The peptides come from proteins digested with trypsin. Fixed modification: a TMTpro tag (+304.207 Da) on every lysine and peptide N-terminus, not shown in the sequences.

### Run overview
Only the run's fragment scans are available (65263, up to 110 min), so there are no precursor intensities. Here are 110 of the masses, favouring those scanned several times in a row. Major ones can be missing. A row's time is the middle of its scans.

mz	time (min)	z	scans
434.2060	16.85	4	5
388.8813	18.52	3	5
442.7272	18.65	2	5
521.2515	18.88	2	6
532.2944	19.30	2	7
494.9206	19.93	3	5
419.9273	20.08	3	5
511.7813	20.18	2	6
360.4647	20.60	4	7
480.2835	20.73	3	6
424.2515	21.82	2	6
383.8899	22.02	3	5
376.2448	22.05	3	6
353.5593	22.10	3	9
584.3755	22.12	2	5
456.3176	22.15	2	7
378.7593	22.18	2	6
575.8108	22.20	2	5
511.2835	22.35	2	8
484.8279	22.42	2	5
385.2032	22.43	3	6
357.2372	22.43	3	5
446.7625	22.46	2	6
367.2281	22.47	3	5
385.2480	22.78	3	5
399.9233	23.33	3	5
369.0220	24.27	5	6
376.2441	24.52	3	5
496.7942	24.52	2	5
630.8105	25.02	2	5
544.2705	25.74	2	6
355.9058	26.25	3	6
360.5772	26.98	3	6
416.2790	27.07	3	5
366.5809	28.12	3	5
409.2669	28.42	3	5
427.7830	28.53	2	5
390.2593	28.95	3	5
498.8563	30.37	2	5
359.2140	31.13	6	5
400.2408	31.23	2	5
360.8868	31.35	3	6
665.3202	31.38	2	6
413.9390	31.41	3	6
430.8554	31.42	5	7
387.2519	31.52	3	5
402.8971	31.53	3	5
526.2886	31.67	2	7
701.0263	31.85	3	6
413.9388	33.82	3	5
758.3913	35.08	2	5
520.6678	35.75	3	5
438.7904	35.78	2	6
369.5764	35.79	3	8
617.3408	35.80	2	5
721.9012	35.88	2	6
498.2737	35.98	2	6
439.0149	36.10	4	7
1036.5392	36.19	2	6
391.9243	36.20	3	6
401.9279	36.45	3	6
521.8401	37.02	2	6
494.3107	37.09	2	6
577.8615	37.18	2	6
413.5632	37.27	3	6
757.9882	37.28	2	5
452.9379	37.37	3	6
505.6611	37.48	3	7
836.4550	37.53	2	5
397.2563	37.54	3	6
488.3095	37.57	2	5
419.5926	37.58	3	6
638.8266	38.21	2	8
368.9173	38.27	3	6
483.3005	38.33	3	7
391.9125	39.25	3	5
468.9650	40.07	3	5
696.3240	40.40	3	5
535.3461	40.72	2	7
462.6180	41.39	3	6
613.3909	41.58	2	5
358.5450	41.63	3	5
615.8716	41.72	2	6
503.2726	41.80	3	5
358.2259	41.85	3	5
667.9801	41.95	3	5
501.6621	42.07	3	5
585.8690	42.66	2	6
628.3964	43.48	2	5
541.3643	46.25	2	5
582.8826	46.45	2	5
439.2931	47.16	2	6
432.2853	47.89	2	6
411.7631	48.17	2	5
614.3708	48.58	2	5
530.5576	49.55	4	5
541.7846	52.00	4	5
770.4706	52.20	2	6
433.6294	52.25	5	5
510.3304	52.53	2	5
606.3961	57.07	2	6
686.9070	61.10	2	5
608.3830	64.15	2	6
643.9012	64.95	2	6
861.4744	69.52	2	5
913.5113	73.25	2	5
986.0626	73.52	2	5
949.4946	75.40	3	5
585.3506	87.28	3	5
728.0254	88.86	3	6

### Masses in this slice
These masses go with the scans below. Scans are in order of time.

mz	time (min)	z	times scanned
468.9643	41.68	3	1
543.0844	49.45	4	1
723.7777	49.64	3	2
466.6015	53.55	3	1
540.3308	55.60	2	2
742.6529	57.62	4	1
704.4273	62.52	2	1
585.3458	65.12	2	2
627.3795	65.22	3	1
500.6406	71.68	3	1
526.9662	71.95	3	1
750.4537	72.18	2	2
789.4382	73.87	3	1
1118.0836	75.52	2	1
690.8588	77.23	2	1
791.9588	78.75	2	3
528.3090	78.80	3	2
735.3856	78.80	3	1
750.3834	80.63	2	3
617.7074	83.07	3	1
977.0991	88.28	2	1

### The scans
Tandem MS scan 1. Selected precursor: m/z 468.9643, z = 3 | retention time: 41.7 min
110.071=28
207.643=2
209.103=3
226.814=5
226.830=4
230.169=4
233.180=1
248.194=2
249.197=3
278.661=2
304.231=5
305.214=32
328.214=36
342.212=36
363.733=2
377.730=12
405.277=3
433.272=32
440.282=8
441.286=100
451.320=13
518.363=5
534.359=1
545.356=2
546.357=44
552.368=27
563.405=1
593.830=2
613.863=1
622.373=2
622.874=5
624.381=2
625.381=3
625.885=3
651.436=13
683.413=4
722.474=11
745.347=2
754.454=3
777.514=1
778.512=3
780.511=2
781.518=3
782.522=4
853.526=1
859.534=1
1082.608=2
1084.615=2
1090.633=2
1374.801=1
Fragment matches:
546.357 → b2
342.212 → b3++
305.214 → whole tag
433.272 → b1
110.071 → imm(H)
552.368 → y2
651.436 → y3
451.320 → y1
377.730 → b4++
722.474 → y4
518.363 → a2
683.413 → b3
209.103 → internal HA
405.277 → a1
754.454 → b4
534.359 → y2-H2O
859.534 → y5
853.526 → b5
Peptide: QLHAVTK
Estimated probability: 0.99

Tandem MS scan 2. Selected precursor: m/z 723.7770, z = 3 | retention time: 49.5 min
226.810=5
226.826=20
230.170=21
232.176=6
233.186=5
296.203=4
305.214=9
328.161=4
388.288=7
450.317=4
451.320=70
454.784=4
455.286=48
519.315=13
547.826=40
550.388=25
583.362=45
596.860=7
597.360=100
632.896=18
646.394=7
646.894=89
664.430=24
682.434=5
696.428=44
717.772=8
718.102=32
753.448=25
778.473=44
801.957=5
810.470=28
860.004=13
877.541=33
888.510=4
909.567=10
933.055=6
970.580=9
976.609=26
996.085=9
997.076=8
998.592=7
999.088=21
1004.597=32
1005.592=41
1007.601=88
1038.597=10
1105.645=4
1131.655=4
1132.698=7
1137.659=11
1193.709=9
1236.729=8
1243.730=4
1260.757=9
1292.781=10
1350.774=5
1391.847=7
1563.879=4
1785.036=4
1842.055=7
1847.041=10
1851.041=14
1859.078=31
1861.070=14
Fragment matches:
597.360 → b6++
646.894 → b7++
451.320 → y1
455.286 → b3++
778.473 → y4
696.428 → b8++
547.826 → b5++
877.541 → y5
718.102 → precursor-NH3+++
810.470 → b10++
976.609 → y6
753.448 → b9++
550.388 → y2
664.430 → y3
519.315 → b4++
860.004 → b11++
1292.781 → b7
909.567 → b3
1193.709 → b6
305.214 → whole tag
1260.757 → y9
717.772 → precursor-H2O+++
1391.847 → b8
1132.698 → y8
801.957 → b10-NH3++
328.161 → internal VNN
1243.730 → y9-NH3
Peptide: GKDQGVVVNNVK
Estimated probability: 0.99

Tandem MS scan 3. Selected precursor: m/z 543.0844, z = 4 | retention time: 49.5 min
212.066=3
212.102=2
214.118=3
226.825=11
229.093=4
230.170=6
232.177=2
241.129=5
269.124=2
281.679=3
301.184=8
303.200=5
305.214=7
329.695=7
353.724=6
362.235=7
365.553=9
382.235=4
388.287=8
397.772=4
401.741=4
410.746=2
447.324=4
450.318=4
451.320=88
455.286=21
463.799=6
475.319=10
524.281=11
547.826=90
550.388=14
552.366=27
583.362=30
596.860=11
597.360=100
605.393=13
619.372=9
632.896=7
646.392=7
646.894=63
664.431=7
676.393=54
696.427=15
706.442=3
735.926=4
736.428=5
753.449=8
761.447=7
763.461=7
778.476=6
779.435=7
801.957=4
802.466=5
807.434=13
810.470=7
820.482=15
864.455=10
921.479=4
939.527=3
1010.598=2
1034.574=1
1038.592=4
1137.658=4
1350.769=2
Same neutral mass as scan 2, in a different charge state and at about the same time. The peaks in common include scan 2's b7++, b8++, b9++, b10++, y1, y2, y3 and y4.
Fragment matches:
597.360 → b6++
547.826 → b5++
451.320 → y1
646.894 → b7++
676.393 → internal KDQ
455.286 → b3++
696.427 → b8++
550.388 → y2
753.449 → b9++
664.431 → y3
305.214 → whole tag
810.470 → b10++
761.447 → y4-NH3
362.235 → b1
778.476 → y4
802.466 → b10-NH3++ isotope
229.093 → internal NN
801.957 → b10-NH3++
397.772 → b2++
214.118 → internal VN
Peptide: GKDQGVVVNNVK
Estimated probability: 0.99

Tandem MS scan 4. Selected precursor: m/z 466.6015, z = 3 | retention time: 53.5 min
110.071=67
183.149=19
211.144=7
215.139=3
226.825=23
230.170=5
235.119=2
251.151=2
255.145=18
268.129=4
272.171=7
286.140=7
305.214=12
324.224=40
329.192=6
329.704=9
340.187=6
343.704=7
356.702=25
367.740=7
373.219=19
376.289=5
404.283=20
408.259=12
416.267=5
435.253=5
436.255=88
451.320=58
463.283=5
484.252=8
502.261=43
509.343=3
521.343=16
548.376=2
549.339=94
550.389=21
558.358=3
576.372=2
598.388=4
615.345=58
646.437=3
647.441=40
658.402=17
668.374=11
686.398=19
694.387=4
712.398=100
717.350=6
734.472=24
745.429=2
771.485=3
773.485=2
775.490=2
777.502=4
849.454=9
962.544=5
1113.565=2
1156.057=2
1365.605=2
Fragment matches:
712.398 → y6
549.339 → b2
436.255 → b1
110.071 → imm(H)
615.345 → y5
502.261 → y4
356.702 → y6++
183.149 → internal PL-CO
373.219 → y3
686.398 → b3
255.145 → y2-NH3
658.402 → a3
521.343 → a2
305.214 → whole tag
408.259 → a1
849.454 → y7
484.252 → y4-H2O
343.704 → b3++
211.144 → internal PL
272.171 → y2
340.187 → internal PLE
962.544 → y8
694.387 → y6-H2O
251.151 → internal LH
235.119 → internal HP
Peptide: MLHPLETPR
Estimated probability: 0.99

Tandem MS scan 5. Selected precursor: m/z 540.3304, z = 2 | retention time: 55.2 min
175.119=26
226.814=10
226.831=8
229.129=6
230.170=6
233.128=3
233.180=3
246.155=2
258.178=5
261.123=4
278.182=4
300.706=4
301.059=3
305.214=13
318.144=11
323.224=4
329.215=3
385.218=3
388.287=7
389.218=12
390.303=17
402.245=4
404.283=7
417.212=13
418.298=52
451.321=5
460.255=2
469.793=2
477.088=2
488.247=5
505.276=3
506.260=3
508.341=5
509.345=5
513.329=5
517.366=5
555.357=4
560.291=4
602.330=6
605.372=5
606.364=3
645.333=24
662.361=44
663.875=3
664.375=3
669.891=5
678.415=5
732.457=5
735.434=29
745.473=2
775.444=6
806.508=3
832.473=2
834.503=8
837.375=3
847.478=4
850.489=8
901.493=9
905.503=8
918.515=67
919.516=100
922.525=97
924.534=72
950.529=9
Fragment matches:
418.298 → b1
662.361 → y6
735.434 → b4
175.119 → y1
645.333 → y6-NH3
390.303 → a1
305.214 → whole tag
417.212 → internal PYGV
318.144 → internal PYG
834.503 → b5
229.129 → y2-NH3
488.247 → internal PYGVA
678.415 → b3
402.245 → y4
385.218 → y4-NH3
806.508 → a5
246.155 → y2
Peptide: LPYGVAR
Estimated probability: 0.65

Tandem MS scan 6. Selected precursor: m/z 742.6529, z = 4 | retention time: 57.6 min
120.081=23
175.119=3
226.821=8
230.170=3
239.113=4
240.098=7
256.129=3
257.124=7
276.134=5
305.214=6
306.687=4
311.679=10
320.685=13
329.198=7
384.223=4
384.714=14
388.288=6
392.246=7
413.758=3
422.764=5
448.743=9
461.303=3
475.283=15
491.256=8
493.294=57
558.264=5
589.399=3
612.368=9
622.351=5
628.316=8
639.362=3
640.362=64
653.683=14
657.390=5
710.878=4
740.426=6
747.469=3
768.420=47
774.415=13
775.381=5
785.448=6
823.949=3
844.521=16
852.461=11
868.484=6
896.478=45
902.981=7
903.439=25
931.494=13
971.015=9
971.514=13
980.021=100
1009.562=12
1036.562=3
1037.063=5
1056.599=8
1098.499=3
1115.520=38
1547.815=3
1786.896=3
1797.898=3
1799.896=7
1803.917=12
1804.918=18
Fragment matches:
980.021 → y15++
640.362 → b3
493.294 → b2
768.420 → b4
896.478 → b5
1115.520 → y9
903.439 → y7
120.081 → imm(F)
844.521 → internal PGTGVK
475.283 → b2-H2O
653.683 → y15+++
971.514 → y15-NH3++
774.415 → y10++
931.494 → y14++
1009.562 → b6
852.461 → y12++
971.015 → y15-H2O++
612.368 → a3
491.256 → y4
628.316 → y5
392.246 → b1
902.981 → y13++
257.124 → internal QQ
740.426 → a4
868.484 → a5
305.214 → whole tag
622.351 → b3-H2O
1037.063 → y16++ isotope
775.381 → y6
276.134 → internal FQ
558.264 → y9++
823.949 → y11++
1036.562 → y16++
175.119 → y1
1547.815 → y10
589.399 → internal GVK
256.129 → internal PGT
1098.499 → y9-NH3
Peptide: STFQQLPGTGVKPDQFHSQTR
Estimated probability: 0.99

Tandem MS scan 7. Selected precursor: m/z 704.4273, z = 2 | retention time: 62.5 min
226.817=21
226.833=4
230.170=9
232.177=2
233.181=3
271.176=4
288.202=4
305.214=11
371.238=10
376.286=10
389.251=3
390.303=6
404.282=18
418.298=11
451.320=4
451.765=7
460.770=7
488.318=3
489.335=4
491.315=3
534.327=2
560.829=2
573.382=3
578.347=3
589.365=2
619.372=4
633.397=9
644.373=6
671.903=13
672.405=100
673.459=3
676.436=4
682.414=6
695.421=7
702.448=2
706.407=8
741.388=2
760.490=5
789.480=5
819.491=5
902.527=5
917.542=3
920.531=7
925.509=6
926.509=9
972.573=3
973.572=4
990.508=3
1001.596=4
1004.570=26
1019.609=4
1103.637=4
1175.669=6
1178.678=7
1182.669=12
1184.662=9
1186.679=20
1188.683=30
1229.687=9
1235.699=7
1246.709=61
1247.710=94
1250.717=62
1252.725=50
Fragment matches:
1004.570 → y9
404.282 → b1
305.214 → whole tag
376.286 → a1
371.238 → y3-H2O
706.407 → b4
920.531 → b6
695.421 → precursor-H2O++
902.527 → b6-H2O
819.491 → b5
789.480 → y7
1019.609 → b7
1103.637 → b8-NH3
619.372 → b3
288.202 → y2
271.176 → y2-NH3
1001.596 → b7-H2O
917.542 → y8
389.251 → y3
488.318 → y4
491.315 → b2
589.365 → y5
702.448 → y6
Peptide: VSQSLTVTLR
Estimated probability: 0.99

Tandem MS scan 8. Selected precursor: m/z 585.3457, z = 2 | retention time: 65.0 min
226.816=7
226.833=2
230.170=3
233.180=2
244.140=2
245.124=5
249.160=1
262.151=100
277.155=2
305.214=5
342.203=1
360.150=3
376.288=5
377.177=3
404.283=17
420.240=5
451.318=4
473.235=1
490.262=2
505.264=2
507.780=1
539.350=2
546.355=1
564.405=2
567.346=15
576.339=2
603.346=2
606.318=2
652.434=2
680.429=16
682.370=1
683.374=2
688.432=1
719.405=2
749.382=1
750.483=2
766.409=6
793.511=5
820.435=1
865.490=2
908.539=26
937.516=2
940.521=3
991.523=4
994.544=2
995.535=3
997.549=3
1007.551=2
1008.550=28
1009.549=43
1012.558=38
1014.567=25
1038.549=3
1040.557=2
Fragment matches:
262.151 → y2
908.539 → b5
404.283 → b1
680.429 → b3
567.346 → b2
766.409 → y6
376.288 → a1
793.511 → b4
245.124 → y2-NH3
305.214 → whole tag
360.150 → y3-NH3
377.177 → y3
576.339 → precursor-H2O++
277.155 → internal YL
490.262 → y4
539.350 → a2
652.434 → a3
603.346 → y5
244.140 → y2-H2O
505.264 → internal YLLD
473.235 → y4-NH3
749.382 → y6-NH3
249.160 → internal YL-CO
342.203 → internal LLD
Peptide: VYLLDSR
Estimated probability: 0.99

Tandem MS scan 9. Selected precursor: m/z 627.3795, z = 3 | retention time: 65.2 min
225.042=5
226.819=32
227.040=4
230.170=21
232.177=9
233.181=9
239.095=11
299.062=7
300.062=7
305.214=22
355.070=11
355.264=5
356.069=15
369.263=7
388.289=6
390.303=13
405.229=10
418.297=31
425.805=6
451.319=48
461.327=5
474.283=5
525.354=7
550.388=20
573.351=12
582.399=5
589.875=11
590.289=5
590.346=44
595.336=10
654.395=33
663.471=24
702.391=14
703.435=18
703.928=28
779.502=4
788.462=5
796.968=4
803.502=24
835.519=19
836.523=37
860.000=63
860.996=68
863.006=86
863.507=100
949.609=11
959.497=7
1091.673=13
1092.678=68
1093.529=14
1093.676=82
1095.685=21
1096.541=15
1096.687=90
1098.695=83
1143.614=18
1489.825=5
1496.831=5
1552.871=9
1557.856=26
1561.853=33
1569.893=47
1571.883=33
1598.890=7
Fragment matches:
654.395 → b6++
703.928 → b7++
305.214 → whole tag
1143.614 → y9
702.391 → y5
573.351 → y4
589.875 → b5++
525.354 → b4++
369.263 → b1++
959.497 → y7
425.805 → b2++
474.283 → y3
461.327 → b3++
788.462 → b8-NH3++
796.968 → b8++
Peptide: KLAQEEVWIR
Estimated probability: 0.90

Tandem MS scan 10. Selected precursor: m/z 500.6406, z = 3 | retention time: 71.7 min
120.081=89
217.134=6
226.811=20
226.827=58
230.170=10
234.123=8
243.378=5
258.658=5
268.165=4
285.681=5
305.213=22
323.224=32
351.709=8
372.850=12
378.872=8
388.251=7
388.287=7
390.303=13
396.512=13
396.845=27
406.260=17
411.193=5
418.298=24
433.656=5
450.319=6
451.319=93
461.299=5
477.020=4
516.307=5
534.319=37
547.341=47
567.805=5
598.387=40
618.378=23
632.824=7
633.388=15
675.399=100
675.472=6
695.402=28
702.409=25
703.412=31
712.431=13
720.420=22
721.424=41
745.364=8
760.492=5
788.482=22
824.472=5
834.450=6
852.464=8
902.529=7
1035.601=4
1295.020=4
Fragment matches:
675.399 → b4
451.319 → y1
120.081 → imm(F)
547.341 → b2
598.387 → y2
695.402 → y3-NH3
418.298 → b1
618.378 → b3
788.482 → b5
305.213 → whole tag
712.431 → y3
390.303 → a1
902.529 → b6
760.492 → a5
Peptide: IEAGLNFK
Estimated probability: 0.99

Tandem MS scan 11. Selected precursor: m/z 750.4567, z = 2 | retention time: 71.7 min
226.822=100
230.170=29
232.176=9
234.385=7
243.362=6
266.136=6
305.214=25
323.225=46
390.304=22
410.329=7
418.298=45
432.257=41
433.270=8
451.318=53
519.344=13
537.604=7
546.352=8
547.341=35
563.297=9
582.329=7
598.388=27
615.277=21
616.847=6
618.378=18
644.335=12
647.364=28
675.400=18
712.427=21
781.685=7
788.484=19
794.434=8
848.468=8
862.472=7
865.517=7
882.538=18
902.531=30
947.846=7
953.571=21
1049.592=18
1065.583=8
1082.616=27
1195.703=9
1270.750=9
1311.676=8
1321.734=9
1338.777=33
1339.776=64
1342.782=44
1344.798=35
Same neutral mass as scan 10, at another charge and at about the same time. Recurring here: scan 10's b2, b3, b4, b5, b6, y1, y2 and y3.
Fragment matches:
451.318 → y1
418.298 → b1
547.341 → b2
902.531 → b6
598.388 → y2
1082.616 → y7
305.214 → whole tag
390.304 → a1
953.571 → y6
712.427 → y3
788.484 → b5
882.538 → y5
1049.592 → b7
675.400 → b4
618.378 → b3
519.344 → a2
1065.583 → y7-NH3
865.517 → y5-NH3
Peptide: IEAGLNFK
Estimated probability: 0.99

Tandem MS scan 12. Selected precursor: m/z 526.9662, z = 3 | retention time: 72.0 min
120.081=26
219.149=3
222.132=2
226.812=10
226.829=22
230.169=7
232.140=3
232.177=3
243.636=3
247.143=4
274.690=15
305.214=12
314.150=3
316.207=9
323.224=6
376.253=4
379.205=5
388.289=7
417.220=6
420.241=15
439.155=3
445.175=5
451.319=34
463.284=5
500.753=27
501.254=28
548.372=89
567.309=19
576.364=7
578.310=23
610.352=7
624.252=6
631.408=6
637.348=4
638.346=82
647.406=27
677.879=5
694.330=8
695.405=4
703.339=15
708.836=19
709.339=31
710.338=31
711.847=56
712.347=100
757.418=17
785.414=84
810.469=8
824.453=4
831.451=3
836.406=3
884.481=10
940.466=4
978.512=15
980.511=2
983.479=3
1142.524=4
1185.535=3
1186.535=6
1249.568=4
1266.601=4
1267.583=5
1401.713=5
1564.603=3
Fragment matches:
548.372 → y2
785.414 → b4
638.346 → b3
451.319 → y1
120.081 → imm(F)
567.309 → b2
757.418 → a4
274.690 → y2++
420.241 → b1
305.214 → whole tag
884.481 → b5
610.352 → a3
631.408 → y3-CH4SO
695.405 → y3
Peptide: DFAFVM[Oxidation]PK
Estimated probability: 0.99

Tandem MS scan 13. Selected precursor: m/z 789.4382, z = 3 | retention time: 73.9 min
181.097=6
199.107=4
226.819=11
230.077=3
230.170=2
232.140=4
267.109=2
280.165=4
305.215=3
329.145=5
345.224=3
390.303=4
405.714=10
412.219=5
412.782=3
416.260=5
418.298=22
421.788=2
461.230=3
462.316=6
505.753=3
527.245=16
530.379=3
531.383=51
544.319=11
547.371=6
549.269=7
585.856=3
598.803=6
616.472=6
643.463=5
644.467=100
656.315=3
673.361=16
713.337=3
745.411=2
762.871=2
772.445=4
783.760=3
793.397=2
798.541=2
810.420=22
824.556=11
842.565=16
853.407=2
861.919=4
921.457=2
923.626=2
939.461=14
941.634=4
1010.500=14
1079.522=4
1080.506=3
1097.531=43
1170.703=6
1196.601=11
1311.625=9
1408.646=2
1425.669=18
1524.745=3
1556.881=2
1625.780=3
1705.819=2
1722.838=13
Fragment matches:
644.467 → b3
531.383 → b2
1097.531 → y10
418.298 → b1
810.420 → y7
1425.669 → y13
527.245 → internal PTVND
673.361 → y6
842.565 → b5
1010.500 → y9
939.461 → y8
1722.838 → y16
544.319 → y5
1196.601 → y11
824.556 → b5-H2O
405.714 → y7++
1311.625 → y12
549.269 → y10++
598.803 → y11++
181.097 → internal PT-H2O
616.472 → a3
1170.703 → b8
412.219 → internal PTVN
329.145 → internal VND
416.260 → y4
232.140 → y2
199.107 → internal PT
390.303 → a1
1079.522 → y10-H2O
861.919 → y16++
941.634 → b6
230.077 → internal ND
783.760 → precursor-NH3+++
505.753 → y9++
713.337 → y13++
1524.745 → y14
461.230 → y8-H2O++
656.315 → y12++
305.215 → whole tag
345.224 → y3
1080.506 → y10-NH3
1625.780 → y15
1408.646 → y13-NH3
793.397 → y7-NH3
762.871 → y14++
921.457 → y8-H2O
1705.819 → y16-NH3
267.109 → internal EH
853.407 → y16-NH3++
923.626 → b6-H2O
1556.881 → b12
Peptide: ILIPTVNDVSAEHEQALGR
Estimated probability: 0.99

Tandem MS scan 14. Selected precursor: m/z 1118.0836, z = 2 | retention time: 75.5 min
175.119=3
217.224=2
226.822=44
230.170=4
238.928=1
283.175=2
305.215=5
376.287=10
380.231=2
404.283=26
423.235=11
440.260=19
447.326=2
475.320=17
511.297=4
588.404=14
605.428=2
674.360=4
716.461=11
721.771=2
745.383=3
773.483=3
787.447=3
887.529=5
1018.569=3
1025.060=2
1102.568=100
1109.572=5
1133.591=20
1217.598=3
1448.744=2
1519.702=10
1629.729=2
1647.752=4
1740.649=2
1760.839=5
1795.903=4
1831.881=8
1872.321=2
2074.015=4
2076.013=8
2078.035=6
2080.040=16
Fragment matches:
1102.568 → y10
404.283 → b1
1133.591 → b8
440.260 → y4
475.320 → b2
588.404 → b3
423.235 → y4-NH3
716.461 → b4
1519.702 → y14
376.287 → a1
1831.881 → y17
1760.839 → y16
1109.572 → precursor-NH3++
887.529 → b6
305.215 → whole tag
1647.752 → y15
511.297 → y5
1795.903 → b14
674.360 → y6
787.447 → y7
1217.598 → y11
773.483 → b5
1018.569 → b7
175.119 → y1
447.326 → a2
Peptide: VALQGNMDPSMLYAPPAR
Estimated probability: 0.99

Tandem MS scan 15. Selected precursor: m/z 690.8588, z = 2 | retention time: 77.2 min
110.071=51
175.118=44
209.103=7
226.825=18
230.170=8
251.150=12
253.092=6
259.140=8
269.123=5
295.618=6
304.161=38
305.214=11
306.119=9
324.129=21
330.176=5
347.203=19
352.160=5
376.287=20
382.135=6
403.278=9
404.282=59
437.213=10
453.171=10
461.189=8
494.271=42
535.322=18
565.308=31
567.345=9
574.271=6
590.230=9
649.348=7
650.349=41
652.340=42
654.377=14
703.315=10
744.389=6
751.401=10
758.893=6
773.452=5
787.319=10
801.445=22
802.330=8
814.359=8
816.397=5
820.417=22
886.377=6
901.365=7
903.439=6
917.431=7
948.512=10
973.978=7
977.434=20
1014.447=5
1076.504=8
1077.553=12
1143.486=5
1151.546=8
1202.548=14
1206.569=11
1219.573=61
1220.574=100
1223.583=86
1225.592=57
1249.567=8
Fragment matches:
404.282 → b1
175.118 → y1
304.161 → y2
801.445 → b4
977.434 → y7
376.287 → a1
654.377 → b3
1077.553 → b6
305.214 → whole tag
948.512 → b5
567.345 → b2
773.452 → a4
Peptide: VYSFFEER
Estimated probability: 0.99

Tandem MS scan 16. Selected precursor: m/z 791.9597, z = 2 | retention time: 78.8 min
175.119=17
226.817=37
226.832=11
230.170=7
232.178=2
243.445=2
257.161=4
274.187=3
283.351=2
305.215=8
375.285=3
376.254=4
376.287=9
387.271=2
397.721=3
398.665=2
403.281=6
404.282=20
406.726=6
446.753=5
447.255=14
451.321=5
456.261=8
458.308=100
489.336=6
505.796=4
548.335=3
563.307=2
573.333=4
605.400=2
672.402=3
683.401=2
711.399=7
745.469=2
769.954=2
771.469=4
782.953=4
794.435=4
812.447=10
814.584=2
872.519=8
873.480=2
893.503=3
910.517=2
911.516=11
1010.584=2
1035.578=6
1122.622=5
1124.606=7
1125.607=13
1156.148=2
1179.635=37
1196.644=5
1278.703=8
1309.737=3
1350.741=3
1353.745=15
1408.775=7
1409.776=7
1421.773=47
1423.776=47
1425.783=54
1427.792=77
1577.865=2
Fragment matches:
458.308 → y4
1179.635 → y11
404.282 → b1
175.119 → y1
1125.607 → b8
911.516 → b6
812.447 → b5
376.287 → a1
305.215 → whole tag
872.519 → y8
711.399 → b4
1035.578 → y9
1196.644 → b9
1122.622 → y10
794.435 → b5-H2O
782.953 → precursor-H2O++
573.333 → y5
771.469 → y7
257.161 → y2-NH3
672.402 → y6
893.503 → b6-H2O
548.335 → b3
274.187 → y2
1309.737 → b10
1010.584 → b7
683.401 → a4
387.271 → y3
Peptide: VGSYTVVDALVR
Estimated probability: 0.99

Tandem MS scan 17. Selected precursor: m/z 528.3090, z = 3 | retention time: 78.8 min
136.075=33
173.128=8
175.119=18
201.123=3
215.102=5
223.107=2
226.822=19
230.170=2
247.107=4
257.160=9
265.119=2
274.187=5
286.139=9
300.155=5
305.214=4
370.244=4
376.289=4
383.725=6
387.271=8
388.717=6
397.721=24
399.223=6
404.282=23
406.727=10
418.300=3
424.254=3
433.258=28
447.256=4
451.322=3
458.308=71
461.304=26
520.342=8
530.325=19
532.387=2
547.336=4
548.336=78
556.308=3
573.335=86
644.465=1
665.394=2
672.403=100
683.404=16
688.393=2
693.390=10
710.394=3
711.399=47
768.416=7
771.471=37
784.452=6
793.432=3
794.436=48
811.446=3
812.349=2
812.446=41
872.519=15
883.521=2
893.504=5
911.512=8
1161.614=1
The same neutral mass as scan 16, at another charge and at about the same time. Recurring here: scan 16's y1, y2, y3, y4, y5, y6, y7 and y8.
Fragment matches:
672.403 → y6
573.335 → y5
548.336 → b3
458.308 → y4
794.436 → b5-H2O
711.399 → b4
812.446 → b5
771.471 → y7
136.075 → imm(Y)
461.304 → b2
404.282 → b1
530.325 → b3-H2O
175.119 → y1
683.404 → a4
872.519 → y8
693.390 → b4-H2O
286.139 → internal VDA
257.160 → y2-NH3
173.128 → internal TV-CO
520.342 → a3
387.271 → y3
911.512 → b6
399.223 → internal VDAL
784.452 → a5
300.155 → internal DAL
215.102 → internal VD
274.187 → y2
893.504 → b6-H2O
370.244 → y3-NH3
247.107 → internal YT-H2O
376.289 → a1
305.214 → whole tag
556.308 → y5-NH3
201.123 → internal TV
265.119 → internal YT
883.521 → a6
1161.614 → y11-H2O
Peptide: VGSYTVVDALVR
Estimated probability: 0.99

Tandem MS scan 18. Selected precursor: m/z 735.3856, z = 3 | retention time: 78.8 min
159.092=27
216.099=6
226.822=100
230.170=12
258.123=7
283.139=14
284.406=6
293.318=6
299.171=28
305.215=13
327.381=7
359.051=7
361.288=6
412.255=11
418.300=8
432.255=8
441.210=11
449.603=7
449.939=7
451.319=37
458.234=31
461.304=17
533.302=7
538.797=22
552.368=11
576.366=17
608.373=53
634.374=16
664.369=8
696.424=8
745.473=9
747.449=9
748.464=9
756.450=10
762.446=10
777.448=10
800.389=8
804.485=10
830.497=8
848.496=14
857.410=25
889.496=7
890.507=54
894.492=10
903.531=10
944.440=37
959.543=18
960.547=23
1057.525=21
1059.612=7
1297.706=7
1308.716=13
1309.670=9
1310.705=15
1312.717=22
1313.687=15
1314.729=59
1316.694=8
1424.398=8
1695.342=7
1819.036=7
Fragment matches:
890.507 → b6
608.373 → b3
944.440 → y10
458.234 → y4
159.092 → imm(W)
857.410 → y9
1057.525 → y11
461.304 → b2
283.139 → internal PGQ
305.215 → whole tag
441.210 → y4-NH3
762.446 → b5
800.389 → y8
Peptide: GVFPGQWAISGGGVEPGER
Estimated probability: 0.50
Lower-ranked matches: GVFPGQWALSGGGVEPGER (confidence 0.50)

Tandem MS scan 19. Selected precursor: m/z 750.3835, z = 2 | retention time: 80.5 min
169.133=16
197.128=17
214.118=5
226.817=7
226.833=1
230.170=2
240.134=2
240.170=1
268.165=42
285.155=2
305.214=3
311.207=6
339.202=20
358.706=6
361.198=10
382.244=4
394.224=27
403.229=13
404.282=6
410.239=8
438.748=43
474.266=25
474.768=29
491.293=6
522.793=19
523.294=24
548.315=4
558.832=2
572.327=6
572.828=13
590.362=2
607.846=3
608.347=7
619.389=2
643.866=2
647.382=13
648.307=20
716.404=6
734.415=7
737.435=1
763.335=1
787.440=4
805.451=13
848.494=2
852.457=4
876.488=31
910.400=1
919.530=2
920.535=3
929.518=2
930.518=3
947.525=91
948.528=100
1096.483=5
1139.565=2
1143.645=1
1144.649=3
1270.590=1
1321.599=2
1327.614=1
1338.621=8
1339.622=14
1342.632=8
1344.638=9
Fragment matches:
648.307 → y5
361.198 → y2
404.282 → b1
1096.483 → y8
852.457 → b4
305.214 → whole tag
1139.565 → b7
590.362 → b2
737.435 → b3
910.400 → y7
763.335 → y6
Peptide: VWFDGTEWR
Estimated probability: 0.90

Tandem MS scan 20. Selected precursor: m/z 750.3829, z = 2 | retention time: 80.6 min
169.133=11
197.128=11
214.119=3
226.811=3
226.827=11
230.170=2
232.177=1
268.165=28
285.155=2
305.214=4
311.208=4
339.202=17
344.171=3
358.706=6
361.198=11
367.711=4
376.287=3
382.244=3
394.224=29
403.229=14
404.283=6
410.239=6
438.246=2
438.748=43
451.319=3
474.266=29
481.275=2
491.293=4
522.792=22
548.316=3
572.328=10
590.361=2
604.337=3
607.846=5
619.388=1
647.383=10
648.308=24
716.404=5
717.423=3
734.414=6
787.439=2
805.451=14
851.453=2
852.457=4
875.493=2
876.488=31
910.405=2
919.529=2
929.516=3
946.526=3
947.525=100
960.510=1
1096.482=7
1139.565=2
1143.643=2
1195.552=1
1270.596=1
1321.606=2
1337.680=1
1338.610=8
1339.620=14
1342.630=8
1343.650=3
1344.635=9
Same precursor as scan 19 and at about the same time. The peaks in common include that scan's b1, b2, b4, b7, y2, y5, y7 and y8.
Fragment matches:
648.308 → y5
361.198 → y2
1096.482 → y8
404.283 → b1
852.457 → b4
305.214 → whole tag
344.171 → y2-NH3
376.287 → a1
590.361 → b2
1139.565 → b7
910.405 → y7
Peptide: VWFDGTEWR
Estimated probability: 0.90

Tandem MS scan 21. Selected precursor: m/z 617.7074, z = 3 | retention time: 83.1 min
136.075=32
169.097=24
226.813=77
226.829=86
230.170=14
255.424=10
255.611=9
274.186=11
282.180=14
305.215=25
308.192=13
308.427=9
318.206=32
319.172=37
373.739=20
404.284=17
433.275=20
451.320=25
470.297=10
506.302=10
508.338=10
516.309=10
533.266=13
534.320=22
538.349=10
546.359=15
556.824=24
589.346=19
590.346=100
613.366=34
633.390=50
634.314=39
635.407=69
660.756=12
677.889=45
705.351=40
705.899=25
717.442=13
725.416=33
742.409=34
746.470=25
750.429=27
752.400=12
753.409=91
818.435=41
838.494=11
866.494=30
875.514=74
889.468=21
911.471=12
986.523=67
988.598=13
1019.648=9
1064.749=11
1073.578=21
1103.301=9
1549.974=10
Fragment matches:
875.514 → b5
635.407 → y3
633.390 → b3
318.206 → y3++
750.429 → y4
451.320 → y1
305.215 → whole tag
746.470 → b4
534.320 → b2
433.275 → b1
988.598 → b6
538.349 → y2
516.309 → b2-H2O
Peptide: QTVLEIIDPSK
Estimated probability: 0.99
Another precursor seems to contribute: VADYIPALATVDGSR (3+), giving y3 319.172, y5 533.266, b3 590.346, y6 634.314, y7 705.351, b4 753.409, y8 818.435, b5 866.494, y9 889.468, y10 986.523

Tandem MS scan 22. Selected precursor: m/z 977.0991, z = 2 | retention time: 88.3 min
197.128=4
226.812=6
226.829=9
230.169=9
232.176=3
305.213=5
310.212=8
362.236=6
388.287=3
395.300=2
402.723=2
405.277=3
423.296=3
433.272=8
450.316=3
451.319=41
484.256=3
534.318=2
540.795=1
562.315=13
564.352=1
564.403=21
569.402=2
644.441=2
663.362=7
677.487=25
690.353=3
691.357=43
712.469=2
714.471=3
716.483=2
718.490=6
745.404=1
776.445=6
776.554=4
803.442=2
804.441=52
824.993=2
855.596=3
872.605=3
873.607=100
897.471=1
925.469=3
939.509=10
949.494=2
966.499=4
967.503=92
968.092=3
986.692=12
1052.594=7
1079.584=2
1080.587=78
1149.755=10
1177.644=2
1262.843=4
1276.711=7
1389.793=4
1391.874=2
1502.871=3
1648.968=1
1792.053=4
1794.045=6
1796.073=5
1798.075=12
Fragment matches:
873.607 → y5
967.503 → b6
1080.587 → b7
804.441 → b5
691.357 → b4
451.319 → y1
677.487 → y3
564.403 → y2
562.315 → b3
986.692 → y6
939.509 → a6
1149.755 → y7
433.272 → b2
310.212 → internal IPV
1052.594 → a7
663.362 → a4
1276.711 → b9
776.445 → a5
362.236 → b1
305.213 → whole tag
197.128 → internal PV
1389.793 → b10
1262.843 → y8
776.554 → y4
423.296 → internal IPVL
1502.871 → b11
405.277 → a2
968.092 → precursor-H2O++
534.318 → a3
1391.874 → y9
949.494 → b6-H2O
1177.644 → b8
Peptide: GAEQ[Deamidated]IYIPVLIK
Estimated probability: 0.99

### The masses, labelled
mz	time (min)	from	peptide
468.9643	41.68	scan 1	QLHAVTK
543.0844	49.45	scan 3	GKDQGVVVNNVK
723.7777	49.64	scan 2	GKDQGVVVNNVK
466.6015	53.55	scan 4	MLHPLETPR
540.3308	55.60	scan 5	LPYGVAR (uncertain)
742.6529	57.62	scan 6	STFQQLPGTGVKPDQFHSQTR
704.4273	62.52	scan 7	VSQSLTVTLR
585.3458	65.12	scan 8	VYLLDSR
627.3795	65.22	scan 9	KLAQEEVWIR
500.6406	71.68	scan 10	IEAGLNFK
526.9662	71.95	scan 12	DFAFVM[Oxidation]PK
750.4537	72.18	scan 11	IEAGLNFK
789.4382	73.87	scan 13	ILIPTVNDVSAEHEQALGR
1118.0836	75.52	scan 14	VALQGNMDPSMLYAPPAR
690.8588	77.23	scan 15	VYSFFEER
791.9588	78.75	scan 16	VGSYTVVDALVR
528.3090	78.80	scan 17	VGSYTVVDALVR
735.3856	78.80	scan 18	GVFPGQWAISGGGVEPGER (I or L uncertain)
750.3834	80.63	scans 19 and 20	VWFDGTEWR
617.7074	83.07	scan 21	QTVLEIIDPSK
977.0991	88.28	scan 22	GAEQ[Deamidated]IYIPVLIK